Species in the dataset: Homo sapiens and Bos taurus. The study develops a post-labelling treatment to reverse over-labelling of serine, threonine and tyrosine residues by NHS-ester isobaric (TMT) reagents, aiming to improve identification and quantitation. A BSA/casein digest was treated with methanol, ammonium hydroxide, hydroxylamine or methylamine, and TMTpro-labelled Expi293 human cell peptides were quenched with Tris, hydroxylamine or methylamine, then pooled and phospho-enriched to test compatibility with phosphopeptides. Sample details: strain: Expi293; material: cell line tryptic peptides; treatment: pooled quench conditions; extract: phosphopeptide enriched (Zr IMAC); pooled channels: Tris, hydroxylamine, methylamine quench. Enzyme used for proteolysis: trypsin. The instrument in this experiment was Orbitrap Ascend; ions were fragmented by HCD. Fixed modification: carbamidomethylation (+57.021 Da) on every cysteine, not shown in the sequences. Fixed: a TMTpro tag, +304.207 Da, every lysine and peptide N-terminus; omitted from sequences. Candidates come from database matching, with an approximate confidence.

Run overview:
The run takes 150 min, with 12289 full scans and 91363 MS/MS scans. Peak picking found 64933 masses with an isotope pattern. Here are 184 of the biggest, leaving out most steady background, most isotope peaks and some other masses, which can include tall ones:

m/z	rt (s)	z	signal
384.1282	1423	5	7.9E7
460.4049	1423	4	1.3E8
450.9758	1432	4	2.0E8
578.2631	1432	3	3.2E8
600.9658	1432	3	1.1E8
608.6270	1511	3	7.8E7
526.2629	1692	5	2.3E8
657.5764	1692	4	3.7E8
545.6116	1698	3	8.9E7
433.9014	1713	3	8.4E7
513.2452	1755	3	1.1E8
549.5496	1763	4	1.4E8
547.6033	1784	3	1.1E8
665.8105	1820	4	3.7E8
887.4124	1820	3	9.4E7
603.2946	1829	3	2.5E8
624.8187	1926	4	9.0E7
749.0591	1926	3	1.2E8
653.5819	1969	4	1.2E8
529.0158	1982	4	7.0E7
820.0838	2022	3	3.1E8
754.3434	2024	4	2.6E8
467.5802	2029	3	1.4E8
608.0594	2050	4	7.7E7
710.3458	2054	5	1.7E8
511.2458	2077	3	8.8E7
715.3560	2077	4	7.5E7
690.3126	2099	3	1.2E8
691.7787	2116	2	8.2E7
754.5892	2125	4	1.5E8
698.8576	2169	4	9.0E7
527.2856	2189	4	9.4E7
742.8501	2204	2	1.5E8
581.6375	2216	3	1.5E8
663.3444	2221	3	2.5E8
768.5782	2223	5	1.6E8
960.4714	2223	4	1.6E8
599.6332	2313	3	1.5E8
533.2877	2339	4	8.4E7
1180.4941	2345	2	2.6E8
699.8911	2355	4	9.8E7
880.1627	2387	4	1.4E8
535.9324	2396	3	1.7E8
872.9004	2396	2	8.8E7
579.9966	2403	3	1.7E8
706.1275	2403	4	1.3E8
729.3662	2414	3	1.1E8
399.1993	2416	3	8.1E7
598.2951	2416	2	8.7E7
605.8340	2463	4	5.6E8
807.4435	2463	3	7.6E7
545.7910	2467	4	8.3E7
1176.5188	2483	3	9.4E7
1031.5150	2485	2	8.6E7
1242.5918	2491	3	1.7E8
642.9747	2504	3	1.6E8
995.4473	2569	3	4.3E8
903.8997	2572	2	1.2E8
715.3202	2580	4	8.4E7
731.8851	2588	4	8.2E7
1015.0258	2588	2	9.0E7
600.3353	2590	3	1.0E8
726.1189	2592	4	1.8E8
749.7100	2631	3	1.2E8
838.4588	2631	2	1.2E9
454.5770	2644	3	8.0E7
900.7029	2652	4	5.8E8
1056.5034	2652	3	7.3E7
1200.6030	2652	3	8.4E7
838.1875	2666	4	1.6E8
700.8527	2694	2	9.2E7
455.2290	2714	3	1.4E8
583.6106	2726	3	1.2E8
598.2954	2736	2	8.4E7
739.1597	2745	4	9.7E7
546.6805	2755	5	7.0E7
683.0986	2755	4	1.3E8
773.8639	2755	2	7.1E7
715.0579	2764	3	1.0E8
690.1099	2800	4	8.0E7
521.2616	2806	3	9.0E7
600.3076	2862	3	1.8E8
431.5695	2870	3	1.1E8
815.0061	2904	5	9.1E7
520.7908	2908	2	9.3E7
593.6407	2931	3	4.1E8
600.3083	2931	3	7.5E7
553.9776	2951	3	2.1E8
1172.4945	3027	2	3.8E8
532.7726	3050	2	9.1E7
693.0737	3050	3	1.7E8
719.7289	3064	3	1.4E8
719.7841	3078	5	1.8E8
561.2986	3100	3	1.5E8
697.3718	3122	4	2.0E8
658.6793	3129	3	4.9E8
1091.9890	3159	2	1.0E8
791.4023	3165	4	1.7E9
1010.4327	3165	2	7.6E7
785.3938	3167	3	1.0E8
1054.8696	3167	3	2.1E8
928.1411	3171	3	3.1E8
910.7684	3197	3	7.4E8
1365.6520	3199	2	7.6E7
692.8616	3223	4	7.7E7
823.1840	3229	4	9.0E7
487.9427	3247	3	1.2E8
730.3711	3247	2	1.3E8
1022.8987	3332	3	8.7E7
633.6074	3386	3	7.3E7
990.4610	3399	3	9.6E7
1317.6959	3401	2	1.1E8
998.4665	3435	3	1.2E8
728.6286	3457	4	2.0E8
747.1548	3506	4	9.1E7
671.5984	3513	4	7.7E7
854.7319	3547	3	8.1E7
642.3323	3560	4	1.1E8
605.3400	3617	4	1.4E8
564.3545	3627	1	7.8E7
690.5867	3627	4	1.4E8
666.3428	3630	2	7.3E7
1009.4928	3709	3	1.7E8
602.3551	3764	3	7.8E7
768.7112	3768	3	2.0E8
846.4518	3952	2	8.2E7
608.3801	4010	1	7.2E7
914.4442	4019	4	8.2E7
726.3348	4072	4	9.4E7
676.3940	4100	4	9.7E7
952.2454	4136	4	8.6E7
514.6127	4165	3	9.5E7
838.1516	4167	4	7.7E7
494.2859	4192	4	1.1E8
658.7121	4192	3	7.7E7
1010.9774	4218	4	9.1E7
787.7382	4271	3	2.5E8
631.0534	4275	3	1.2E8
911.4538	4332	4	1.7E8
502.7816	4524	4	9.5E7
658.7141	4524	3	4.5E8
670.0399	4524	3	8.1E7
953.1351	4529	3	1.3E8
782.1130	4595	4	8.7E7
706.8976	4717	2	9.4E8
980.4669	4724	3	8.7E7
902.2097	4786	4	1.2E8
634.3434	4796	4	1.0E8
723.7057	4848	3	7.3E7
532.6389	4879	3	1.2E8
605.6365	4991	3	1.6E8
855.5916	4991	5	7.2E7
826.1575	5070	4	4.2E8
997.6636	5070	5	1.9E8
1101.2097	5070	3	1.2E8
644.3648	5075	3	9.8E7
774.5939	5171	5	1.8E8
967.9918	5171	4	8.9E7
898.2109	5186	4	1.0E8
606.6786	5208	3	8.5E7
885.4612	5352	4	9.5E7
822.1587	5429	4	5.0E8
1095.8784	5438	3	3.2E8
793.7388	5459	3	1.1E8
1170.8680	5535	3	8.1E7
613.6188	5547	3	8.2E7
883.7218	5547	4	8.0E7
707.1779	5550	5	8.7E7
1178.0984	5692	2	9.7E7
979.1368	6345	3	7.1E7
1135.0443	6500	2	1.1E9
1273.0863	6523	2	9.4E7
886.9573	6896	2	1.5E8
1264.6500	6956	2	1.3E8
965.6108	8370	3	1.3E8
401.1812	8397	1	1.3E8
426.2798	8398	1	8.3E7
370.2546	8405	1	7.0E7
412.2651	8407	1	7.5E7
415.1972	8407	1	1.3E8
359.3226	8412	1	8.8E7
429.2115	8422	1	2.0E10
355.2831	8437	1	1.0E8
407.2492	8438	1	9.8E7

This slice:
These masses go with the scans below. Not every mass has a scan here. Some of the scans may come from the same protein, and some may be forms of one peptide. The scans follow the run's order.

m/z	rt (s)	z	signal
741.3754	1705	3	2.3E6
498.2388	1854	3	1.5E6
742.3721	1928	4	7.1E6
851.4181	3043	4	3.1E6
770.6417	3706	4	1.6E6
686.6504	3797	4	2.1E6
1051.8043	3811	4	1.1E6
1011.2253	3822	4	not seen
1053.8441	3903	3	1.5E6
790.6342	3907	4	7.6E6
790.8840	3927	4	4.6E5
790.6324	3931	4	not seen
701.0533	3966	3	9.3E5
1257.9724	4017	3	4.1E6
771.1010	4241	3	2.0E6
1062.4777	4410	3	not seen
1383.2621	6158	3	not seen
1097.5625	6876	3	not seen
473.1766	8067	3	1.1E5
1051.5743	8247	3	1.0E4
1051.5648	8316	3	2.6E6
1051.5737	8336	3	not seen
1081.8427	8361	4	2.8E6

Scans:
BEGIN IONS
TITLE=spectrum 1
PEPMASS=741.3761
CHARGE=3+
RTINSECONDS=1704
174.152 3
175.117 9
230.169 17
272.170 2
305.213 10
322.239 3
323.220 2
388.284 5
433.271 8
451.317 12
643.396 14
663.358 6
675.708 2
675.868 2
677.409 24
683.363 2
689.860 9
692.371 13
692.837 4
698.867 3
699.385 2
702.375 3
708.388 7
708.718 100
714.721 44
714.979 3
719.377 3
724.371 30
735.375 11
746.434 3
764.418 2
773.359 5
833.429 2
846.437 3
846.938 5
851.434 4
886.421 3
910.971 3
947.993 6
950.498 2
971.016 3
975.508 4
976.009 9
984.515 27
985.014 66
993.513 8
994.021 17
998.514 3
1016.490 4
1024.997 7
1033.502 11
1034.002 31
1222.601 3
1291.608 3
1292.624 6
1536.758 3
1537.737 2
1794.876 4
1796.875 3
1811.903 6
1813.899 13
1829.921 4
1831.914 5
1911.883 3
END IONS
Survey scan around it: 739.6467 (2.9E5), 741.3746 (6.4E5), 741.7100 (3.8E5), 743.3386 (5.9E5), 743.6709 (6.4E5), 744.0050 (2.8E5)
Fragment matches: 451.32 y1 +K, 677.41 y3 +PE, 433.27 b1 +Q, 663.36 b3 +TE, 851.43 b5 +TS, 950.50 b6 +V, 1222.60 b9 +NAS, 689.86 b10²⁺ +R, 773.36 b11²⁺ +S(+79.97), 746.43 y4-H3PO4, 846.44 y13-H3PO4²⁺, 833.43 b5-H2O, 724.37 b11-H3PO4²⁺, 708.72 prec-H3PO4³⁺, 735.38 prec-H2O³⁺, 305.21 tag ion, 846.94 y13-H3PO4²⁺ iso1
Leading candidate: QTETSVNASRS(+79.97)PEK (very high, 98%)
Source protein: M-phase phosphoprotein 9 (MPHOSPH9, Q99550)

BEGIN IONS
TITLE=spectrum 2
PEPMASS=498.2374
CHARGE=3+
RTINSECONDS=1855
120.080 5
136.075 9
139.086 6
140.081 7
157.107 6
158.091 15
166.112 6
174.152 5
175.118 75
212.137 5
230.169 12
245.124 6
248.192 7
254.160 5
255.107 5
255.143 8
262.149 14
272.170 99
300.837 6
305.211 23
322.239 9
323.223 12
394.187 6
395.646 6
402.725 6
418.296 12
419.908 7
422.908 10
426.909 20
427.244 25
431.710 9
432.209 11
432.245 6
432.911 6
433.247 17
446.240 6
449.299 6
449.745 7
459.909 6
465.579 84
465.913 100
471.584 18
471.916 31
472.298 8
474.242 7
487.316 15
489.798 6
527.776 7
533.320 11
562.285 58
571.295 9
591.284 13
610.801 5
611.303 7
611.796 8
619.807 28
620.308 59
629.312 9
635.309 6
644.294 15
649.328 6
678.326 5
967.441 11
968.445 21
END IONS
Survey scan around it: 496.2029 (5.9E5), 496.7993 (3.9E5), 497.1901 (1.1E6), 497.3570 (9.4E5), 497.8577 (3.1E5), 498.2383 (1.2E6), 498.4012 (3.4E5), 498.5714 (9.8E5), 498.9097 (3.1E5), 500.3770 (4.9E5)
Fragment matches: 175.12 y1 +R, 272.17 y2 +P, 418.30 b1 +I, 533.32 b2 +D, 402.73 b4²⁺ +RD, 446.24 b5²⁺ +S, 527.78 b6²⁺ +Y, 157.11 y1-H2O, 158.09 y1-NH3, 254.16 y2-H2O, 255.14 y2-NH3, 591.28 y5-H3PO4, 431.71 y7-H3PO4²⁺, 562.29 b7-H3PO4²⁺, 465.58 prec-H3PO4³⁺, 136.08 immonium Y, 305.21 tag ion, 465.91 prec-H3PO4³⁺ iso1
Leading candidate: IDRDSYS(+79.97)PR (very high, 99%)
Source protein: Protein SCAF11 (SCAF11, Q99590)

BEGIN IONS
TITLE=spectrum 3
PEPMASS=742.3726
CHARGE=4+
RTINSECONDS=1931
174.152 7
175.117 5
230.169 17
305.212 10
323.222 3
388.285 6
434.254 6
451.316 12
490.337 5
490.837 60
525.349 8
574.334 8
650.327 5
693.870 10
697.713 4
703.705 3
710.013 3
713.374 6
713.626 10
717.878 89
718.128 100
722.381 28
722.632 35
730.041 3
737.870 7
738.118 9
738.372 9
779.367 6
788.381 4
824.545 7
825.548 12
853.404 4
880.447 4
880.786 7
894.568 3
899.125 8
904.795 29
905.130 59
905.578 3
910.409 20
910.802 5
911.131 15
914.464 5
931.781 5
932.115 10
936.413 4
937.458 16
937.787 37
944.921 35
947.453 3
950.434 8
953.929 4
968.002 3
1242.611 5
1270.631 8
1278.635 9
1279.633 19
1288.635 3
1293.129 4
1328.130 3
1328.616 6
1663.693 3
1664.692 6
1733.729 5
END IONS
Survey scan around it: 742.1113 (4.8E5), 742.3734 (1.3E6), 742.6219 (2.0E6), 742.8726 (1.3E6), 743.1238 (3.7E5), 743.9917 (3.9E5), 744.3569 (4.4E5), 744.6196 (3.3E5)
Fragment matches: 451.32 y1 +K, 490.84 y3²⁺ +PK, 574.33 y4²⁺ +S(+79.97), 730.04 y14³⁺, 434.25 b1 +E, 650.33 b3 +SE, 779.37 b4 +E, 950.43 b6 +GN, 788.38 b12²⁺, 910.41 b14²⁺ +ED, 525.35 y4-H3PO4²⁺, 944.92 b15-H3PO4²⁺, 717.88 prec-H3PO4⁴⁺, 737.87 prec-H2O⁴⁺, 738.12 prec-NH3⁴⁺, 305.21 tag ion, 718.13 prec-H3PO4⁴⁺ iso1, 738.37 prec-NH3⁴⁺ iso1
Leading candidate: ESEEGNPVRGSEEDS(+79.97)PKK (high, 90%)
Source protein: 17S U2 SnRNP complex component HTATSF1 (HTATSF1, O43719)

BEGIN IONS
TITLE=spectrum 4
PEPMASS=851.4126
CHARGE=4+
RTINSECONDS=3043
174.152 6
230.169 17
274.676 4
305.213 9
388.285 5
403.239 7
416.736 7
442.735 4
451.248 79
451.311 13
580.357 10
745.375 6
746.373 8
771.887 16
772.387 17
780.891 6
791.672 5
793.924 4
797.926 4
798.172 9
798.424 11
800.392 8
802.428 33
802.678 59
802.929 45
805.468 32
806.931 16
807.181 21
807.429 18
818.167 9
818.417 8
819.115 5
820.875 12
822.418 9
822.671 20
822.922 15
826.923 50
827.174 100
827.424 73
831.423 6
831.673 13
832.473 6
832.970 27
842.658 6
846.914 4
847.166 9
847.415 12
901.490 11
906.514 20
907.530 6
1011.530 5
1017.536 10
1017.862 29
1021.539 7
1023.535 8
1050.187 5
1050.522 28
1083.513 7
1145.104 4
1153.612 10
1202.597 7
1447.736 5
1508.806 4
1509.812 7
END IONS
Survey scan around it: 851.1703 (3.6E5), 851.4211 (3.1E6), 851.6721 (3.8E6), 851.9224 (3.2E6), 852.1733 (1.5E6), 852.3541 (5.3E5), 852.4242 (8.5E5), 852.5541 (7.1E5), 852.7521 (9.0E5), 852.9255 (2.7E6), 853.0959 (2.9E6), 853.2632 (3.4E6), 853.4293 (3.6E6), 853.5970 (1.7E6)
Fragment matches: 580.36 y2 +EK, 805.47 y4 +PQ, 403.24 y4²⁺, 906.51 y5 +T, 1021.54 y6 +D, 832.97 y9²⁺ +PNK, 1202.60 y15²⁺, 274.68 b2²⁺ +SR, 832.47 b4 +FH, 416.74 b4²⁺, 1153.61 y15-H3PO4²⁺, 901.49 b5-H3PO4, 451.25 b5-H3PO4²⁺, 820.88 b11-H3PO4²⁺, 826.92 prec-H3PO4⁴⁺, 846.91 prec-H2O⁴⁺, 847.17 prec-NH3⁴⁺, 305.21 tag ion, 827.17 prec-H3PO4⁴⁺ iso1, 827.42 prec-H3PO4⁴⁺ iso2, 847.42 prec-NH3⁴⁺ iso1
Leading candidate: SRFHS(+79.97)PSTTWS(+79.97)PNKDTPQEK (moderate, 70%); or SRFHS(+79.97)PS(+79.97)TTWSPNKDTPQEK (very low, 10%)
The peaks do not settle the modification site.
Source protein: Protein SCAF11 (SCAF11, Q99590), if the peptide is right

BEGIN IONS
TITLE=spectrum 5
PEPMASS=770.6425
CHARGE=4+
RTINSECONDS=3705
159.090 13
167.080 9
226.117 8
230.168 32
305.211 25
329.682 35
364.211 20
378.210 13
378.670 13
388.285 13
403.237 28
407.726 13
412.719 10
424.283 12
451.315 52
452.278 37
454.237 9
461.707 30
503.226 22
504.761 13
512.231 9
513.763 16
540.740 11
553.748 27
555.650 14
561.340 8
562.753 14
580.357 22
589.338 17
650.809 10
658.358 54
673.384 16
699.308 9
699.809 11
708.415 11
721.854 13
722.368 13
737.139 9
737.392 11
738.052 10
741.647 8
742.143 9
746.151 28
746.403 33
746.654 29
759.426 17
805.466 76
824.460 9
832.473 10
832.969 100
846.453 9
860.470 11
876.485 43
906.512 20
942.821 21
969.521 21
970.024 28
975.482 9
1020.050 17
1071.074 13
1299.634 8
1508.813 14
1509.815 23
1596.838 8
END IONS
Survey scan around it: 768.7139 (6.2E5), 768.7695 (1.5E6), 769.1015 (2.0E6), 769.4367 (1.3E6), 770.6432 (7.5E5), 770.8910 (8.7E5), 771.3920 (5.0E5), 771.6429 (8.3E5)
Fragment matches: 451.32 y1 +K, 580.36 y2 +E, 708.42 y3 +Q, 805.47 y4 +P, 403.24 y4²⁺, 906.51 y5 +T, 832.97 y9²⁺, 555.65 y9³⁺, 876.49 y10²⁺ +S, 969.52 y11²⁺ +W, 1020.05 y12²⁺ +T, 452.28 b1 +F, 589.34 b2 +H, 378.67 b3²⁺ +S(+79.97), 824.46 y9-NH3²⁺, 658.36 b3-H3PO4, 329.68 b3-H3PO4²⁺, 378.21 b4-H3PO4²⁺, 461.71 b5-H2O²⁺, 512.23 b6-H2O²⁺, 562.75 b7-H2O²⁺, 699.31 b9-H2O²⁺, 424.28 a1, 561.34 a2, 746.15 prec-H3PO4⁴⁺, 226.12 internal PQ, 759.43 internal PNKD, 860.47 internal PNKDT, 159.09 immonium W, 305.21 tag ion, 699.81 b9-H2O²⁺ iso1, 746.40 prec-H3PO4⁴⁺ iso1, 746.65 prec-H3PO4⁴⁺ iso2, 970.02 y11²⁺ iso1
Leading candidate: FHS(+79.97)PSTTWSPNKDTPQEK (very high, 99%)
Source protein: Protein SCAF11 (SCAF11, Q99590)

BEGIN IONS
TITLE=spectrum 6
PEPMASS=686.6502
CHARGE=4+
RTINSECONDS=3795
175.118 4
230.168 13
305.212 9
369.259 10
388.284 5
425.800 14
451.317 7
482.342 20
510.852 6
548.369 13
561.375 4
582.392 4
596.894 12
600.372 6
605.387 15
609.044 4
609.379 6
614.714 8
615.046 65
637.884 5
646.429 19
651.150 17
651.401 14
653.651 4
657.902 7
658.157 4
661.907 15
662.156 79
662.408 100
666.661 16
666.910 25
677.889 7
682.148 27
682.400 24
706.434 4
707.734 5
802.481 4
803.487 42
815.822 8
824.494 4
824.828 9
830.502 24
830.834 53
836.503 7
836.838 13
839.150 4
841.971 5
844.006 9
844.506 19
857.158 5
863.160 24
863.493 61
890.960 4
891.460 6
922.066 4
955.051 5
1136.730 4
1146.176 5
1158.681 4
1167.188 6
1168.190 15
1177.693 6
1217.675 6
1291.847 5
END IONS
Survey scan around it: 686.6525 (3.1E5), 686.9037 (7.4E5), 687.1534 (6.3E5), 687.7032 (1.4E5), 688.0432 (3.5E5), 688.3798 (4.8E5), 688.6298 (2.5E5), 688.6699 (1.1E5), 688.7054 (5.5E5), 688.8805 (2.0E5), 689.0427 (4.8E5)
Fragment matches: 451.32 y1 +K, 548.37 y2 +P, 605.39 y3 +G, 706.43 y4 +T, 803.49 y5 +P, 890.96 y14²⁺, 369.26 b1²⁺ +K, 425.80 b2²⁺ +L, 482.34 b3²⁺ +I, 510.85 b4²⁺ +G, 561.38 b5²⁺ +T, 596.89 b6²⁺ +A, 1291.85 b7 +V, 646.43 b7²⁺, 677.89 y10-H3PO4²⁺, 841.97 y14-H3PO4²⁺, 955.05 y16-H3PO4²⁺, 922.07 b12-H3PO4²⁺, 662.16 prec-H3PO4⁴⁺, 682.15 prec-H2O⁴⁺, 682.40 prec-NH3⁴⁺, 305.21 tag ion, 662.41 prec-H3PO4⁴⁺ iso1, 891.46 y14²⁺ iso1
Leading candidate: KLIGTAVPQRTS(+79.97)PTGPK (high, 85%); or KLIGTAVPQRT(+79.97)SPTGPK (very low, 15%)
The peaks do not settle the modification site.
Source protein: Microtubule-associated protein RP/EB family member 3 (MAPRE3, Q9UPY8)

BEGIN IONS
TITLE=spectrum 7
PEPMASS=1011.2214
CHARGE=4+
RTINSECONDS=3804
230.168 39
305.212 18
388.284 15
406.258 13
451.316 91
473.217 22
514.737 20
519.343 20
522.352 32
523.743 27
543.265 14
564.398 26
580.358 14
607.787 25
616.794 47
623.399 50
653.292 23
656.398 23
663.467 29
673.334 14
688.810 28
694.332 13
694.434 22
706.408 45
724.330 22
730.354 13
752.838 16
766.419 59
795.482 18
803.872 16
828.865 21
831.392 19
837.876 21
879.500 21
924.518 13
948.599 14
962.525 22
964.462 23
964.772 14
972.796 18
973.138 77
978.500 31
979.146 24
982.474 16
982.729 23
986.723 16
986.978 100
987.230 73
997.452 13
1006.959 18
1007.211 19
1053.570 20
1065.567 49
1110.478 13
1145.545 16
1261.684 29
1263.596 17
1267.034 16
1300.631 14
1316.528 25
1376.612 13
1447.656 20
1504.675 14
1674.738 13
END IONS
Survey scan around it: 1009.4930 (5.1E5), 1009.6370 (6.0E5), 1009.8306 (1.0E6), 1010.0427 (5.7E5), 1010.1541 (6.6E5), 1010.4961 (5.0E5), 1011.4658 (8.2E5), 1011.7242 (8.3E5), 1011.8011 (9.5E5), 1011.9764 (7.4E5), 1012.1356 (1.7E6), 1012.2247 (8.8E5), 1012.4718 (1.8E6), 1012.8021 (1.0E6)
Fragment matches: 451.32 y1 +K, 564.40 y2 +I, 663.47 y3 +V, 948.60 y6 +DGI, 706.41 y11²⁺, 837.88 b12-H3PO4²⁺, 1110.48 b17-H3PO4²⁺, 1267.03 b20-H3PO4²⁺, 986.72 prec-H3PO4⁴⁺, 1006.96 prec-NH3⁴⁺, 305.21 tag ion, 1007.21 prec-NH3⁴⁺ iso1
Leading candidate: GERPTMQEQEDS(+79.97)EEGETPTDPSAAHDGIVIK (low, 45%); or GERPTMQEQEDSEEGET(+79.97)PTDPSAAHDGIVIK (very low, 15%)
The peaks do not settle the modification site.
Source protein: Zinc finger protein 777 (ZNF777, Q9ULD5), if the peptide is right

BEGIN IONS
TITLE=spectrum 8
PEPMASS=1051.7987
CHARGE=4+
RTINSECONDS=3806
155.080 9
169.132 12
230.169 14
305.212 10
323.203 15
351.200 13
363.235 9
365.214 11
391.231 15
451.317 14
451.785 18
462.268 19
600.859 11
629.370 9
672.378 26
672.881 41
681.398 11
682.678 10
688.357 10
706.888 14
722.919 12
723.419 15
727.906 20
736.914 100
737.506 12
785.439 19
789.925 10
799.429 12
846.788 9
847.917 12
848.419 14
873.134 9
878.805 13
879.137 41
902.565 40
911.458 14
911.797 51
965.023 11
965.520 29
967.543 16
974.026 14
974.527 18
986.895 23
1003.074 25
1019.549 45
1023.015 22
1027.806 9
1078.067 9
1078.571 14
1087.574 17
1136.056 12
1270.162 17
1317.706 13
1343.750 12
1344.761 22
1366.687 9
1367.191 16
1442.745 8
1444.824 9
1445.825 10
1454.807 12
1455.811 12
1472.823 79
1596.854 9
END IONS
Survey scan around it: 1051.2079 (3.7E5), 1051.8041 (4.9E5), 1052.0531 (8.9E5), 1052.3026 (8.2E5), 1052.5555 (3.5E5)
Fragment matches: 902.57 y5, 451.79 y5²⁺, 1343.75 y9, 672.38 y9²⁺, 847.92 y12²⁺ +PSS(+79.97), 1023.02 y16²⁺, 1136.06 y18²⁺ +PE, 1366.69 y23²⁺, 911.46 y23³⁺, 737.51 b1 +K, 600.86 b6²⁺, 629.37 b7²⁺ +G, 1344.76 b8 +S, 672.88 b8²⁺, 1472.82 b9 +Q, 736.91 b9²⁺, 785.44 b10²⁺ +P, 967.54 b14²⁺, 706.89 y10-H3PO4²⁺, 1596.85 y12-H3PO4, 974.03 y16-H3PO4²⁺, 1317.71 y23-H3PO4²⁺, 1454.81 b9-H2O, 727.91 b9-H2O²⁺, 1444.82 a9, 155.08 internal PG, 351.20 internal PGPV, 365.21 internal PPVA, 391.23 internal PPPV, 462.27 internal PPPVA, 305.21 tag ion, 848.42 y12²⁺ iso1, 974.53 y16-H3PO4²⁺ iso1, 1367.19 y23²⁺ iso1, 1445.83 a9 iso1, 1455.81 b9-H2O iso1
Leading candidate: KYGGSVGSQPPPVAPEPGPVPSS(+79.97)PSQEPPTKR (high, 85%)
Source protein: UBX domain-containing protein 1 (UBXN1, Q04323)

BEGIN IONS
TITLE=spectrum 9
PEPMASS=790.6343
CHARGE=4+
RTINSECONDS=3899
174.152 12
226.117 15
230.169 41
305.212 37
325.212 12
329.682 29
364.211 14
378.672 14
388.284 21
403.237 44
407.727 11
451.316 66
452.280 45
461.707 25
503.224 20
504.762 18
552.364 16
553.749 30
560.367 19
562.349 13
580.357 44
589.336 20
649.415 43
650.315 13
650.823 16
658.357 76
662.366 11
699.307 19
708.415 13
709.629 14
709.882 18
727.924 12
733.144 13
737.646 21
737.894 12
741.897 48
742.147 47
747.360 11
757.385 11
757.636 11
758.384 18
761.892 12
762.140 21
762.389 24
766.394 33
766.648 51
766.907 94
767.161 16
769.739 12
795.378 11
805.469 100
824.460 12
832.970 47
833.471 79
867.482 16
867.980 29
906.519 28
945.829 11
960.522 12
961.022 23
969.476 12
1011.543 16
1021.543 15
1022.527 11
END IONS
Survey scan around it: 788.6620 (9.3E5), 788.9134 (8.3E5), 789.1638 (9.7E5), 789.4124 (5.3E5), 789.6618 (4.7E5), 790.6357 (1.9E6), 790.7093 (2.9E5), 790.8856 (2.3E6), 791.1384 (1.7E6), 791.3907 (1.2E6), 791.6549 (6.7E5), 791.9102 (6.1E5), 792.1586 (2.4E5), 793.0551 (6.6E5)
Relative to scan 5, the neutral mass is about 79.97 Da heavier. The peaks in common include that scan's b3²⁺, y1, y2, y3, y4, y4²⁺, y5 and y9²⁺.
Fragment matches: 451.32 y1 +K, 580.36 y2 +E, 708.42 y3 +Q, 805.47 y4 +P, 403.24 y4²⁺, 906.52 y5 +T, 1021.54 y6 +D, 832.97 y9²⁺ +PNK, 452.28 b1 +F, 589.34 b2 +H, 378.67 b3²⁺ +S(+79.97), 562.35 y2-H2O, 824.46 y9-NH3²⁺, 867.48 y10-H3PO4²⁺, 960.52 y11-H3PO4²⁺, 658.36 b3-H3PO4, 329.68 b3-H3PO4²⁺, 461.71 b5-H2O²⁺, 699.31 b9-H3PO4²⁺, 305.21 tag ion, 833.47 y9²⁺ iso1, 867.98 y10-H3PO4²⁺ iso1, 961.02 y11-H3PO4²⁺ iso1
Leading candidate: FHS(+79.97)PSTTWS(+79.97)PNKDTPQEK (high, 85%); or FHS(+79.97)PS(+79.97)TTWSPNKDTPQEK (very low, 10%)
The peaks do not settle the modification site.
Source protein: Protein SCAF11 (SCAF11, Q99590)

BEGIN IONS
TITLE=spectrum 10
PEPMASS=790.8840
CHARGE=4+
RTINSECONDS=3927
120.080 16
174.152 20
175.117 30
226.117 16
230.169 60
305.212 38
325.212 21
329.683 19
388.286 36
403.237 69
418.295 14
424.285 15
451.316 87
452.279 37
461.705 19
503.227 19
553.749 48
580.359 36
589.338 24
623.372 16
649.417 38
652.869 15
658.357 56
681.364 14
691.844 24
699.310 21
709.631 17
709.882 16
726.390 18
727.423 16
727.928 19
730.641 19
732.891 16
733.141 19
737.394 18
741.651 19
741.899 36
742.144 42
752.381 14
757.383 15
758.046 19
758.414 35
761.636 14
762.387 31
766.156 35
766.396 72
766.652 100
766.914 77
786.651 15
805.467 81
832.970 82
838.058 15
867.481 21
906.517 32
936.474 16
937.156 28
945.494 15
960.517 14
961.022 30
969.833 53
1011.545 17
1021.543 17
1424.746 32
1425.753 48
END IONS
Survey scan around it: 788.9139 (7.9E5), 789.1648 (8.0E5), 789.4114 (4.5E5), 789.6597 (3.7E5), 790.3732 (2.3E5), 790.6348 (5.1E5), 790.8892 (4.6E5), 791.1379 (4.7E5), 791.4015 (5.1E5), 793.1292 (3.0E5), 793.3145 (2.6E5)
Fragment matches: 451.32 y1 +K, 580.36 y2 +E, 805.47 y4 +PQ, 403.24 y4²⁺, 906.52 y5 +T, 1021.54 y6 +D, 727.42 y7²⁺ +K, 832.97 y9²⁺ +PN, 452.28 b1 +F, 589.34 b2 +H, 867.48 y10-H3PO4²⁺, 960.52 y11-H3PO4²⁺, 658.36 b3-H3PO4, 329.68 b3-H3PO4²⁺, 461.71 b5-H2O²⁺, 699.31 b9-H3PO4²⁺, 424.29 a1, 120.08 immonium F, 305.21 tag ion, 727.93 y7²⁺ iso1, 961.02 y11-H3PO4²⁺ iso1
Leading candidate: FHS(+79.97)PSTTWS(+79.97)PNKDTPQEK selected as M+1 (high, 90%); or FHS(+79.97)PS(+79.97)TTWSPNKDTPQEK selected as M+1 (very low, 5%)
The peaks do not settle the modification site.
Source protein: Protein SCAF11 (SCAF11, Q99590)

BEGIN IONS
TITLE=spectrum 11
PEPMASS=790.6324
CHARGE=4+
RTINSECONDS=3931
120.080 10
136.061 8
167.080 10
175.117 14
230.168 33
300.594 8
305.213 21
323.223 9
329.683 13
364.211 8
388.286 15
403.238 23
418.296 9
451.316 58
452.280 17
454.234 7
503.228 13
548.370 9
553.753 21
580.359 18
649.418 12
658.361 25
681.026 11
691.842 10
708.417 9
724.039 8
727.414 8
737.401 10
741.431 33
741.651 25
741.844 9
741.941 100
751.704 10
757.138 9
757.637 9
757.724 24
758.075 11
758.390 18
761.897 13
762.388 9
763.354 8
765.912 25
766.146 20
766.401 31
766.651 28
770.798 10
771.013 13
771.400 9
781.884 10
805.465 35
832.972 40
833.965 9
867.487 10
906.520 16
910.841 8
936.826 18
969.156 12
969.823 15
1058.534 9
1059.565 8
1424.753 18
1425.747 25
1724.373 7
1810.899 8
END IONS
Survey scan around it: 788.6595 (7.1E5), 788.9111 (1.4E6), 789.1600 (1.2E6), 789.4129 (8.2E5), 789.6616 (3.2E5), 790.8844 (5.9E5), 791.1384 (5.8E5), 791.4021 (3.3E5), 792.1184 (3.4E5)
Same precursor as scan 9. Shared peaks include scan 9's b1, y1, y2, y3, y4, y4²⁺, y5 and y9²⁺.
Fragment matches: 451.32 y1 +K, 580.36 y2 +E, 708.42 y3 +Q, 805.47 y4 +P, 403.24 y4²⁺, 906.52 y5 +T, 832.97 y9²⁺, 452.28 b1 +F, 867.49 y10-H3PO4²⁺, 658.36 b3-H3PO4, 329.68 b3-H3PO4²⁺, 766.15 prec-H3PO4⁴⁺, 120.08 immonium F, 305.21 tag ion, 766.40 prec-H3PO4⁴⁺ iso1, 766.65 prec-H3PO4⁴⁺ iso2
Leading candidate: FHS(+79.97)PSTTWS(+79.97)PNKDTPQEK (high, 85%); or FHS(+79.97)PS(+79.97)TTWSPNKDTPQEK (very low, 5%)
The peaks do not settle the modification site.
Source protein: Protein SCAF11 (SCAF11, Q99590)

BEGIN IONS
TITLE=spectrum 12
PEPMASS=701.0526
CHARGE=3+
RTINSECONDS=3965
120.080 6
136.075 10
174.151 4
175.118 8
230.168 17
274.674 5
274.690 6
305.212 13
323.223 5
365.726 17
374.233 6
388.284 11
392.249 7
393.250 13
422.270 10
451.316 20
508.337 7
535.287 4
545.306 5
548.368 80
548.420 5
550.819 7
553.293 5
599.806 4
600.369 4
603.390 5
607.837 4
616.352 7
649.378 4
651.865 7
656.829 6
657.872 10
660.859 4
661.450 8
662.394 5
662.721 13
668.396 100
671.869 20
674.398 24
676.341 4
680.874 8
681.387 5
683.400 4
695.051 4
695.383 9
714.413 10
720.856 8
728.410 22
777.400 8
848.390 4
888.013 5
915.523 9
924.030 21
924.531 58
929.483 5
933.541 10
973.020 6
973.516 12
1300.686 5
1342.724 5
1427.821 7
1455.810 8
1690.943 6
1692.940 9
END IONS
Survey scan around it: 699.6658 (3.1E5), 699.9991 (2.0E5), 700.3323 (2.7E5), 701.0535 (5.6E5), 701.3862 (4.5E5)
Fragment matches: 451.32 y1 +K, 548.37 y2 +P, 274.69 y2²⁺, 661.45 y3 +L, 535.29 b6²⁺, 599.81 b7²⁺ +E, 656.83 b8²⁺ +N, 720.86 b9²⁺ +Q, 777.40 b10²⁺ +L, 365.73 b4-H3PO4²⁺, 422.27 b5-H3PO4²⁺, 550.82 b7-H3PO4²⁺, 607.84 b8-H3PO4²⁺, 1342.72 b9-H3PO4, 671.87 b9-H3PO4²⁺, 1455.81 b10-H3PO4, 728.41 b10-H3PO4²⁺, 668.40 prec-H3PO4³⁺, 695.05 prec-H2O³⁺, 695.38 prec-NH3³⁺, 305.21 tag ion
Leading candidate: S(+79.97)RLSLQENQLPK (very high, 99%)
Source protein: Pleckstrin homology domain containing A1 (PLEKHA1, A0ABI0P1Y1, Bos taurus)

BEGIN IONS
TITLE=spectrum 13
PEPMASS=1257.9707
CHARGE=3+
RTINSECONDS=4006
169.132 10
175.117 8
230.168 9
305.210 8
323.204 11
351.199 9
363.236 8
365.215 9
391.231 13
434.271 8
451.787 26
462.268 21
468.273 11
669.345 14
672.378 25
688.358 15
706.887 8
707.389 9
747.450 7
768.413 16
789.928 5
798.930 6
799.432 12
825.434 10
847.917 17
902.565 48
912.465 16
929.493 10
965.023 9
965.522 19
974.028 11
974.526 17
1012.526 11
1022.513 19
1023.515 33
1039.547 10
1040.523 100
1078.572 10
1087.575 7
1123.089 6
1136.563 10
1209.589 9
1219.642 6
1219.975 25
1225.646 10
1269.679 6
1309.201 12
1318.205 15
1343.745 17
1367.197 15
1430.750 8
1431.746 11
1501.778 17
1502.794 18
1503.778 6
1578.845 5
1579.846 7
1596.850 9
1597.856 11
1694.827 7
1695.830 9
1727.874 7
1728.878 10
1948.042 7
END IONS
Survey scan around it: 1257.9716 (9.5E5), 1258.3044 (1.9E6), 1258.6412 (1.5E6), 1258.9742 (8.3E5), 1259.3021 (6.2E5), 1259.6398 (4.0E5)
Against scan 8, this peptide measures about 432.28 Da lighter. Recurring here: that scan's y5, y5²⁺, y9, y9²⁺ and y12²⁺. Shifted by that mass: scan 8's b8 to 912.47 (b7 here).
Fragment matches: 175.12 y1 +R, 902.57 y5, 451.79 y5²⁺, 1343.75 y9, 672.38 y9²⁺, 1694.83 y12 +PSS(+79.97), 847.92 y12²⁺, 468.27 b1 +Y, 669.35 b4 +GGS, 768.41 b5 +V, 825.43 b6 +G, 912.47 b7 +S, 1040.52 b8 +Q, 1430.75 b12, 1501.78 b13 +A, 1727.87 b15 +PE, 706.89 y10-H3PO4²⁺, 1596.85 y12-H3PO4, 798.93 y12-H3PO4²⁺, 974.03 y16-H3PO4²⁺, 1022.51 b8-H2O, 1012.53 a8, 351.20 internal PGPV, 365.22 internal PPVA, 391.23 internal PPPV, 462.27 internal PPPVA, 305.21 tag ion, 707.39 y10-H3PO4²⁺ iso1, 974.53 y16-H3PO4²⁺ iso1, 1431.75 b12 iso1, 1502.79 b13 iso1, 1597.86 y12-H3PO4 iso1, 1695.83 y12 iso1, 1728.88 b15 iso1
Leading candidate: YGGSVGSQPPPVAPEPGPVPSS(+79.97)PSQEPPTKR (high, 90%)
Source protein: UBX domain-containing protein 1 (UBXN1, Q04323)

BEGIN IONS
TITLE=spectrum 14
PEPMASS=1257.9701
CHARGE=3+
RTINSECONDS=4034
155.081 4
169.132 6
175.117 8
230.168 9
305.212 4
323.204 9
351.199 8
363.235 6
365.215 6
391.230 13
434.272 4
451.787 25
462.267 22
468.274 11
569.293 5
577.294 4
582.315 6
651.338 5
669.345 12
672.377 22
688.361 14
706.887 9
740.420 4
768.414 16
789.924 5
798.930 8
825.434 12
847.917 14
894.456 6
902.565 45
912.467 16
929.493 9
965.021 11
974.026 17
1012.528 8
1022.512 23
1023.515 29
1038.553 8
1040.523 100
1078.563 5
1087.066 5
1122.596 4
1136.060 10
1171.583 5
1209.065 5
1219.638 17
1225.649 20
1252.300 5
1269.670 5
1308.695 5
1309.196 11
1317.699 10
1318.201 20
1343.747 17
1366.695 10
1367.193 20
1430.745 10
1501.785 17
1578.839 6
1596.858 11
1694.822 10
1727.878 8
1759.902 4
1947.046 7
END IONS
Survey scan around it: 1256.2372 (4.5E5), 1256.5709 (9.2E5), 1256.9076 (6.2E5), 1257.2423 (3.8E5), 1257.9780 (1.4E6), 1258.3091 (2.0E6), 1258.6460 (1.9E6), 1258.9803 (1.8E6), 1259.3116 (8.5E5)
Same precursor as scan 13 and at about the same time. Shared peaks include that scan's b15, y1, y5, y5²⁺, y9, y9²⁺, y12 and y12²⁺.
Fragment matches: 175.12 y1 +R, 902.57 y5, 451.79 y5²⁺, 1343.75 y9, 672.38 y9²⁺, 1694.82 y12 +PSS(+79.97), 847.92 y12²⁺, 1136.06 y18²⁺, 1171.58 y19²⁺ +A, 1366.70 y23²⁺, 468.27 b1 +Y, 582.32 b3 +GG, 669.35 b4 +S, 768.41 b5 +V, 825.43 b6 +G, 912.47 b7 +S, 1040.52 b8 +Q, 1430.75 b12, 1501.79 b13 +A, 1727.88 b15 +PE, 706.89 y10-H3PO4²⁺, 1596.86 y12-H3PO4, 798.93 y12-H3PO4²⁺, 1947.05 y16-H3PO4, 974.03 y16-H3PO4²⁺, 1038.55 y17-H3PO4²⁺, 1087.07 y18-H3PO4²⁺, 1122.60 y19-H3PO4²⁺, 1317.70 y23-H3PO4²⁺, 651.34 b4-H2O, 894.46 b7-H2O, 1022.51 b8-H2O, 740.42 a5, 1012.53 a8, 1252.30 prec-NH3³⁺, 155.08 internal PG, 351.20 internal PGPV, 365.22 internal PPVA, 391.23 internal PPPV, 462.27 internal PPPVA, 577.29 internal PEPGPV, 305.21 tag ion, 1023.52 b8-H2O iso1, 1318.20 y23-H3PO4²⁺ iso1, 1367.19 y23²⁺ iso1
Leading candidate: YGGSVGSQPPPVAPEPGPVPSS(+79.97)PSQEPPTKR (very high, 98%)
Source protein: UBX domain-containing protein 1 (UBXN1, Q04323)

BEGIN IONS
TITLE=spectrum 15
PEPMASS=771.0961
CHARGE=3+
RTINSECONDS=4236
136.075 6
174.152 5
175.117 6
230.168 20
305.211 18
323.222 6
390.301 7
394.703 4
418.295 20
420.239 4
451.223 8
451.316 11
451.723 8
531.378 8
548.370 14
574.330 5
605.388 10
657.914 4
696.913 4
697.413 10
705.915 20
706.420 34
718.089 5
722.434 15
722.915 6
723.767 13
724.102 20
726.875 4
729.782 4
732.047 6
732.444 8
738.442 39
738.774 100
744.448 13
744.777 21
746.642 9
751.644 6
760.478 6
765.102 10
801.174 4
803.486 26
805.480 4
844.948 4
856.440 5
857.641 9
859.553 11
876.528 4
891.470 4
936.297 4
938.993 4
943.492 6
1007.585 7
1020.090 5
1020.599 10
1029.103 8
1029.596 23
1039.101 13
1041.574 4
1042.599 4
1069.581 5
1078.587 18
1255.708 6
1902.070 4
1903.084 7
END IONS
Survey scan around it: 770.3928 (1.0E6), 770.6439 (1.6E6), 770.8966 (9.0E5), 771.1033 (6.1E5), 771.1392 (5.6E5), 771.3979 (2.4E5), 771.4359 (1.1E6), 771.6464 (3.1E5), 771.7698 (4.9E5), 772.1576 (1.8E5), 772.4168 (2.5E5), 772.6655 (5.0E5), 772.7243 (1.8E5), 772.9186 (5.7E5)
Relative to scan 6, the neutral mass is about 432.31 Da lighter. Recurring here: that scan's y1, y2, y3 and y5. Moved by the same mass: scan 6's b7 to 859.55 (b6 here).
Fragment matches: 451.32 y1 +K, 548.37 y2 +P, 605.39 y3 +G, 803.49 y5 +PT, 726.88 y10²⁺, 418.30 b1 +L, 531.38 b2 +I, 760.48 b5 +GTA, 859.55 b6 +V, 938.99 y15-NH3²⁺, 705.92 b11-H3PO4²⁺, 844.95 b13-H2O²⁺, 390.30 a1, 738.44 prec-H3PO4³⁺, 765.10 prec-H2O³⁺, 305.21 tag ion, 706.42 b11-H3PO4²⁺ iso1, 738.77 prec-H3PO4³⁺ iso1
Leading candidate: LIGTAVPQRTS(+79.97)PTGPK (high, 90%); or LIGTAVPQRT(+79.97)SPTGPK (very low, 5%)
The peaks do not settle the modification site.
Source protein: Microtubule-associated protein RP/EB family member 3 (MAPRE3, Q9UPY8)

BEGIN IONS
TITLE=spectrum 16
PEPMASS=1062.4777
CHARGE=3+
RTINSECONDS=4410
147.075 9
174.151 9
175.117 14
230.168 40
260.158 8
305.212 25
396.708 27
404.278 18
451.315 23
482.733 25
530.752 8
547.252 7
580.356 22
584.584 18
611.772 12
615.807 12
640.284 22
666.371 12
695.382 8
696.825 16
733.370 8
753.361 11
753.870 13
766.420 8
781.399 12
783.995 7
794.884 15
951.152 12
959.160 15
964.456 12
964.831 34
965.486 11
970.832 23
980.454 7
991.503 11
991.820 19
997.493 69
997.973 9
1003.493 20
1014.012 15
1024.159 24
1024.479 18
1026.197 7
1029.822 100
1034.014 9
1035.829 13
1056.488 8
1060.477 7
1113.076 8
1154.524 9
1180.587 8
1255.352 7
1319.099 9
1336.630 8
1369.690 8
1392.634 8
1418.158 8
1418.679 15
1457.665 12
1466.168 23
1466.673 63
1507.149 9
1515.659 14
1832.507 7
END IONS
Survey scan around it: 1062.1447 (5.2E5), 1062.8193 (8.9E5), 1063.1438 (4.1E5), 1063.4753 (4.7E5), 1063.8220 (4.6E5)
Fragment matches: 451.32 y1 +K, 580.36 y2 +E, 695.38 y3 +D, 766.42 y4 +A, 404.28 b1 +V, 666.37 b3 +FD, 781.40 b4 +D, 305.21 tag ion
Leading candidate: VFDDESDEKEDEEY(+79.97)ADEK selected as M+1 (low, 55%); or VFDDES(+79.97)DEKEDEEYADEK selected as M+1 (very low, 35%)
The peaks do not settle the modification site.
Source protein: 17S U2 SnRNP complex component HTATSF1 (HTATSF1, O43719)

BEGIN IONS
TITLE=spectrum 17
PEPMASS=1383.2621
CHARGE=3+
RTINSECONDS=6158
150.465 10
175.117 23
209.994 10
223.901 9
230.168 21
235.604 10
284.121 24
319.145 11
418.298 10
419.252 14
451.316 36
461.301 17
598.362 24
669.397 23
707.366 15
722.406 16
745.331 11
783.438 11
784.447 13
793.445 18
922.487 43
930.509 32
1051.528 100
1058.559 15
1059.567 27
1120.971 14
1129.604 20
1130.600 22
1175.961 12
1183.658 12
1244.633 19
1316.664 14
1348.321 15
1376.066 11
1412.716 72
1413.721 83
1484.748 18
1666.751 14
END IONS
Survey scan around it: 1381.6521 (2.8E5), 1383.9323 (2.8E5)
Fragment matches: 175.12 y1 +R, 598.36 y5, 669.40 y6 +A, 783.44 y7 +N, 930.51 y8 +F, 1058.56 y10 +GA, 1129.60 y11 +A, 1244.63 y12 +D, 1412.72 y14 +PA, 461.30 b2 +GV, 722.41 b4 +NF, 793.45 b5 +A, 922.49 b6 +E, 1051.53 b7 +E, 284.12 internal PAD, 1130.60 y11 iso1, 1413.72 y14 iso1
Leading candidate: GVNFAEEPMQS(+79.97)DSEDGEEEEAAPADAGAFNAPVINR (low, 45%); or GVNFAEEPMQSDS(+79.97)EDGEEEEAAPADAGAFNAPVINR (low, 45%)
The peaks do not settle the modification site.
Source protein: cAMP-dependent protein kinase type II-beta regulatory subunit (PRKAR2B, P31323)

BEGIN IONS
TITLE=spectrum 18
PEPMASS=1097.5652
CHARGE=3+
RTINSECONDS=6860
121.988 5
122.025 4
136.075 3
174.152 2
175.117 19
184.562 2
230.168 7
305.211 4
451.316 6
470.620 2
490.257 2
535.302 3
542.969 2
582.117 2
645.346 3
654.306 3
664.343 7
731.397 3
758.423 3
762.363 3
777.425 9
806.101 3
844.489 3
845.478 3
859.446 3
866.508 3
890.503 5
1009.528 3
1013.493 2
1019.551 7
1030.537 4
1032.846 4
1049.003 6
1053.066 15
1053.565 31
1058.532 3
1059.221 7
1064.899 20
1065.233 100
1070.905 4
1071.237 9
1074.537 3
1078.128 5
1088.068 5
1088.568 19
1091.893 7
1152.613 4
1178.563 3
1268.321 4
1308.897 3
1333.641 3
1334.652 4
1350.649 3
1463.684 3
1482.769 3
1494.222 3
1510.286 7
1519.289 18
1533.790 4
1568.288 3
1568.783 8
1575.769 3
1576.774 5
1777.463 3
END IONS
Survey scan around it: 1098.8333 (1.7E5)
Fragment matches: 175.12 y1 +R, 490.26 y4 +TVD, 731.40 y6 +IQ, 844.49 y7 +I, 1030.54 y9 +GE, 1333.64 y12 +SSE, 1575.77 y14 +LE, 1053.07 y16²⁺ +PK, 535.30 b2 +TE, 664.34 b3 +E, 777.43 b4 +L, 890.50 b5 +I, 1019.55 b6 +E, 1088.57 b7-H3PO4, 1064.90 prec-H3PO4³⁺, 1091.89 prec-NH3³⁺, 305.21 tag ion, 1053.57 y16²⁺ iso1, 1334.65 y12 iso1, 1576.77 y14 iso1
Leading candidate: TEELIES(+79.97)PKLESSEGEIIQTVDR (very high, 99%)
Source protein: Protein SCAF11 (SCAF11, Q99590)

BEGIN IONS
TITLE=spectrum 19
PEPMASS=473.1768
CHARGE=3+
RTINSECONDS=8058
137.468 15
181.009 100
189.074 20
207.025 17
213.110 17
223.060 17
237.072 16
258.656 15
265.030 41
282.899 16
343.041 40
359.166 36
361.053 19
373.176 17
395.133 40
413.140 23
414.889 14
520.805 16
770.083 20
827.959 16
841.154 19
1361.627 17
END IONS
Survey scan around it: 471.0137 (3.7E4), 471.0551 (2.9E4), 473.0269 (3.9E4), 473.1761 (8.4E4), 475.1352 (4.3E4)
Fragment matches: no ion series assigned
Leading candidate: unknown

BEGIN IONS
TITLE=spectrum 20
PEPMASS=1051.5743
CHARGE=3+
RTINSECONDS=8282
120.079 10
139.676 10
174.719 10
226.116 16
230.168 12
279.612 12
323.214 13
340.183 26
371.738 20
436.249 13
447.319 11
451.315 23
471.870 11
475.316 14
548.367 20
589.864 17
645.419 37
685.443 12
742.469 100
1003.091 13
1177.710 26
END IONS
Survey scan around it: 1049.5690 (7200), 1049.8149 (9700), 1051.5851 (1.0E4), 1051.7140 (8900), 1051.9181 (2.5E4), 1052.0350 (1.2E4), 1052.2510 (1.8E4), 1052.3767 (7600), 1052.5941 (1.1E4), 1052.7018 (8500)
Fragment matches: 451.32 y1 +K, 548.37 y2 +P, 645.42 y3 +P, 323.21 y3²⁺, 742.47 y4 +P, 371.74 y4²⁺, 1177.71 y9, 475.32 b2 +GI, 685.44 b4 +PL, 447.32 a2, 226.12 internal PGA, 340.18 internal PEL, 436.25 internal PGAPL
Leading candidate: GIPLATGDTS(+79.97)PEPELLPGAPLPPPK (moderate, 65%); or GIPLAT(+79.97)GDTSPEPELLPGAPLPPPK (very low, 15%); or GIPLATGDT(+79.97)SPEPELLPGAPLPPPK (very low, 10%)
The peaks do not settle the modification site.
Source protein: Eukaryotic translation initiation factor 3 subunit G (EIF3G, O75821)

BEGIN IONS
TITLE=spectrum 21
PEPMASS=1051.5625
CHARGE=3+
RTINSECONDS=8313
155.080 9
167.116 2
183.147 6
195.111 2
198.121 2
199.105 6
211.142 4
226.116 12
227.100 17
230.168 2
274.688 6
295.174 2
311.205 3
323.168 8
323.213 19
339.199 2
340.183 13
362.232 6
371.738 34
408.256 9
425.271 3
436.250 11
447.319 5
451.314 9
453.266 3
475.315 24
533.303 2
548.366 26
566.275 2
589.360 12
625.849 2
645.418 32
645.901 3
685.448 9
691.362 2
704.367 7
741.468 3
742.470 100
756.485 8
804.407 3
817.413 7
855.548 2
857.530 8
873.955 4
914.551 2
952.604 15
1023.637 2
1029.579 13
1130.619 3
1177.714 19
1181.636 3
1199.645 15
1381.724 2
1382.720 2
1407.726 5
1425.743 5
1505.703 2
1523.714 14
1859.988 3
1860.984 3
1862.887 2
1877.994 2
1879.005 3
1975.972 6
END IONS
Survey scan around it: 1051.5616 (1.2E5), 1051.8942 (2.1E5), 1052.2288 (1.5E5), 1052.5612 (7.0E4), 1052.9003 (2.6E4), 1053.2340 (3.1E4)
Fragment matches: 451.31 y1 +K, 548.37 y2 +P, 274.69 y2²⁺, 645.42 y3 +P, 323.21 y3²⁺, 742.47 y4 +P, 371.74 y4²⁺, 855.55 y5 +L, 952.60 y6 +P, 1023.64 y7 +A, 1177.71 y9 +PG, 589.36 y9²⁺, 645.90 y10²⁺ +L, 362.23 b1 +G, 475.32 b2 +I, 685.45 b4 +PL, 756.49 b5 +A, 857.53 b6 +T, 914.55 b7 +G, 1029.58 b8 +D, 1130.62 b9 +T, 1523.71 b12 +S(+79.97)PE, 1862.89 b15 +PEL, 1975.97 b16 +L, 1199.65 b10-H3PO4, 1425.74 b12-H3PO4, 1505.70 b12-H2O, 1877.99 b16-H3PO4, 447.32 a2, 155.08 internal PG, 167.12 internal PP-CO, 183.15 internal IP-CO, 195.11 internal PP, 199.11 internal PE-CO, 211.14 internal IP, 226.12 internal PGA, 227.10 internal PE, 323.17 internal PGAP, 339.20 internal LPGA, 340.18 internal PEL, 436.25 internal PGAPL, 453.27 internal PELL, 533.30 internal PGAPLP, 566.28 internal PEPEL, 1879.01 b16-H3PO4 iso1
Leading candidate: GIPLATGDTS(+79.97)PEPELLPGAPLPPPK (very high, 98%)
Source protein: Eukaryotic translation initiation factor 3 subunit G (EIF3G, O75821)

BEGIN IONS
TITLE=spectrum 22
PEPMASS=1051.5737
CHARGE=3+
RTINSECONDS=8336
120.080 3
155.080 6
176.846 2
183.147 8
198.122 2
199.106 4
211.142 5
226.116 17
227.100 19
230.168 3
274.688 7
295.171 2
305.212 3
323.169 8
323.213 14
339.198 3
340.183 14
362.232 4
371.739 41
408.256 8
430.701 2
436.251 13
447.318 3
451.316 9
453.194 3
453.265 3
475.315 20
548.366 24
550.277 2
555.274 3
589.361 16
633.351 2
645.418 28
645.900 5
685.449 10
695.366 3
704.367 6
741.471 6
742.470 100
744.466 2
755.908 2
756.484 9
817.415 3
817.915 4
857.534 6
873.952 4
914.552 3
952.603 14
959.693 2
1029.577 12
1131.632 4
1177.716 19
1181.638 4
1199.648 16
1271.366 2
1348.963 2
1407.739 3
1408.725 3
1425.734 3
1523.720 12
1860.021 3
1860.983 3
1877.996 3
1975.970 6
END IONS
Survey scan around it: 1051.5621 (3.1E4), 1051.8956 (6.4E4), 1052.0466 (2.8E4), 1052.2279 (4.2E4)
The same precursor as scan 21 and at about the same time. Recurring here: that scan's y3, y3²⁺, y4, y4²⁺, y6, y9, y9²⁺ and y10²⁺.
Fragment matches: 451.32 y1 +K, 548.37 y2 +P, 274.69 y2²⁺, 645.42 y3 +P, 323.21 y3²⁺, 742.47 y4 +P, 371.74 y4²⁺, 952.60 y6 +PL, 1177.72 y9 +PGA, 589.36 y9²⁺, 645.90 y10²⁺ +L, 362.23 b1 +G, 475.32 b2 +I, 685.45 b4 +PL, 756.48 b5 +A, 857.53 b6 +T, 914.55 b7 +G, 1029.58 b8 +D, 1523.72 b12, 1975.97 b16, 1199.65 b10-H3PO4, 1425.73 b12-H3PO4, 1878.00 b16-H3PO4, 447.32 a2, 155.08 internal PG, 183.15 internal IP-CO, 199.11 internal PE-CO, 211.14 internal IP, 226.12 internal PGA, 227.10 internal PE, 323.17 internal PGAP, 339.20 internal LPGA, 340.18 internal PEL, 436.25 internal PGAPL, 453.19 internal PEPE, 453.27 internal PELL, 555.27 internal PLATGD, 305.21 tag ion
Leading candidate: GIPLATGDTS(+79.97)PEPELLPGAPLPPPK (high, 90%); or GIPLATGDT(+79.97)SPEPELLPGAPLPPPK (very low, 10%)
The peaks do not settle the modification site.
Source protein: Eukaryotic translation initiation factor 3 subunit G (EIF3G, O75821)

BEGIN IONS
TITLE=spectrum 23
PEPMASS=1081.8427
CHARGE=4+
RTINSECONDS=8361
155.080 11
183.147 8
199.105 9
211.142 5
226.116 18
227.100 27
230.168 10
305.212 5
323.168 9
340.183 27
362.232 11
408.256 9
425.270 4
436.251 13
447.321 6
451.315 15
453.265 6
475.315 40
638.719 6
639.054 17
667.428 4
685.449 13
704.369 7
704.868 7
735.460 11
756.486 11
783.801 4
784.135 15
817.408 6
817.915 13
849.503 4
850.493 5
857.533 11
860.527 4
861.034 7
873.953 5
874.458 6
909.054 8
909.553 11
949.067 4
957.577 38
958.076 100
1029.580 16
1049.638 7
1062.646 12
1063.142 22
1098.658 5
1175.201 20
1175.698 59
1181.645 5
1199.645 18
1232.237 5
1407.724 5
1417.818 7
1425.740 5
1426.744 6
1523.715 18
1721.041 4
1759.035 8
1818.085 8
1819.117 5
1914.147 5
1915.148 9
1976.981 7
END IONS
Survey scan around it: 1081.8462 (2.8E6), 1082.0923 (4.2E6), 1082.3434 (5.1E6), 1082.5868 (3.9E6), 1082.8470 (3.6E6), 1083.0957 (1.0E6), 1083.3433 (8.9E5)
Against scan 22, the neutral mass is about 1171.64 Da heavier. Shared peaks include scan 22's b1, b2, b4, b5, b6, b8, b12 and y1. Moved by the same mass, divided by the ion's charge: that scan's y2²⁺ to 860.53 (y10²⁺ here), y3²⁺ to 909.05 (y11²⁺ here), y4 to 1914.15 (y12 here), y4²⁺ to 957.58 (y12²⁺ here), y9²⁺ to 1175.20 (y17²⁺ here).
Fragment matches: 451.32 y1 +K, 735.46 y4 +GNI, 849.50 y5 +N, 860.53 y10²⁺, 909.05 y11²⁺ +P, 1914.15 y12 +P, 957.58 y12²⁺, 638.72 y12³⁺, 1062.65 y14²⁺ +PL, 1175.20 y17²⁺ +PGA, 783.80 y17³⁺, 362.23 b1 +G, 475.32 b2 +I, 685.45 b4 +PL, 756.49 b5 +A, 857.53 b6 +T, 1029.58 b8 +GD, 1523.72 b12, 949.07 y12-NH3²⁺, 1199.65 b10-H3PO4, 1425.74 b12-H3PO4, 447.32 a2, 226.12 internal PGA, 323.17 internal PGAP, 340.18 internal PEL, 436.25 internal PGAPL, 453.27 internal PELL, 305.21 tag ion, 861.03 y10²⁺ iso1, 909.55 y11²⁺ iso1, 1063.14 y14²⁺ iso1, 1426.74 b12-H3PO4 iso1, 1915.15 y12 iso1
Leading candidate: GIPLATGDTS(+79.97)PEPELLPGAPLPPPKEVINGNIK (high, 85%); or GIPLATGDT(+79.97)SPEPELLPGAPLPPPKEVINGNIK (very low, 10%)
The peaks do not settle the modification site.
Source protein: Eukaryotic translation initiation factor 3 subunit G (EIF3G, O75821)

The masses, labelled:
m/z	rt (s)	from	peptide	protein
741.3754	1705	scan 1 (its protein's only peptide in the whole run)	QTETSVNASRS(+79.97)PEK	MPHOSPH9 (rests on one peptide)
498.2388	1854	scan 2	IDRDSYS(+79.97)PR	SCAF11
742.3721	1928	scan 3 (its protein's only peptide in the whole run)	ESEEGNPVRGSEEDS(+79.97)PKK	HTATSF1 (rests on one peptide)
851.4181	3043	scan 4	SRFHS(+79.97)PSTTWS(+79.97)PNKDTPQEK (uncertain)	SCAF11, if the peptide is right
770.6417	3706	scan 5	FHS(+79.97)PSTTWSPNKDTPQEK	SCAF11
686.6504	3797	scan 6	KLIGTAVPQRTS(+79.97)PTGPK (site uncertain)	MAPRE3
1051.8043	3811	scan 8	KYGGSVGSQPPPVAPEPGPVPSS(+79.97)PSQEPPTKR	UBXN1
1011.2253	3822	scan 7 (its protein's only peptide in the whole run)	GERPTMQEQEDS(+79.97)EEGETPTDPSAAHDGIVIK (only a guess)	ZNF777, if the peptide is right (rests on one peptide)
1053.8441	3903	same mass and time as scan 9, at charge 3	FHS(+79.97)PSTTWS(+79.97)PNKDTPQEK (site uncertain)	SCAF11
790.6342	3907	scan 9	FHS(+79.97)PSTTWS(+79.97)PNKDTPQEK (site uncertain)	SCAF11
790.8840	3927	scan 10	FHS(+79.97)PSTTWS(+79.97)PNKDTPQEK selected as M+1 (site uncertain)	SCAF11
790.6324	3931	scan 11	FHS(+79.97)PSTTWS(+79.97)PNKDTPQEK (site uncertain)	SCAF11
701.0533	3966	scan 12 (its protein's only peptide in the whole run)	S(+79.97)RLSLQENQLPK	PLEKHA1 (rests on one peptide)
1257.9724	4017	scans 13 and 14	YGGSVGSQPPPVAPEPGPVPSS(+79.97)PSQEPPTKR	UBXN1
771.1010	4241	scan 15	LIGTAVPQRTS(+79.97)PTGPK (site uncertain)	MAPRE3
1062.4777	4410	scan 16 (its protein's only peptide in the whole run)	VFDDESDEKEDEEY(+79.97)ADEK selected as M+1 (site uncertain)	HTATSF1 (rests on one peptide)
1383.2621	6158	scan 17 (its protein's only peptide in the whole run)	GVNFAEEPMQS(+79.97)DSEDGEEEEAAPADAGAFNAPVINR (site uncertain)	PRKAR2B (rests on one peptide)
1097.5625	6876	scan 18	TEELIES(+79.97)PKLESSEGEIIQTVDR	SCAF11
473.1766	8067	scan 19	unknown	-
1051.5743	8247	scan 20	GIPLATGDTS(+79.97)PEPELLPGAPLPPPK (site uncertain)	EIF3G
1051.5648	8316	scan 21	GIPLATGDTS(+79.97)PEPELLPGAPLPPPK	EIF3G
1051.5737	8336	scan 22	GIPLATGDTS(+79.97)PEPELLPGAPLPPPK (site uncertain)	EIF3G
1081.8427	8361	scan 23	GIPLATGDTS(+79.97)PEPELLPGAPLPPPKEVINGNIK (site uncertain)	EIF3G

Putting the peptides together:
- Scans 2, 5, 9, 10, 11 and 18: 3 peptides of Protein SCAF11 (SCAF11, Q99590). These scans cover residues 602-624, 794-811 and 957-965 of its 1463 residues. Scan 4 may belong here too.
- Scans 3 and 16: 2 peptides of 17S U2 SnRNP complex component HTATSF1 (HTATSF1, O43719). These scans cover residues 484-501 and 637-654 of its 755 residues.
- Scans 6 and 15: 2 peptides of Microtubule-associated protein RP/EB family member 3 (MAPRE3, Q9UPY8). These scans cover residues 151-167 of its 281 residues.
- Scans 8, 13 and 14: 2 peptides of UBX domain-containing protein 1 (UBXN1, Q04323). These scans cover residues 178-209 of its 297 residues.
- Scans 20, 21, 22 and 23: 2 peptides of Eukaryotic translation initiation factor 3 subunit G (EIF3G, O75821). These scans cover residues 33-65 of its 320 residues.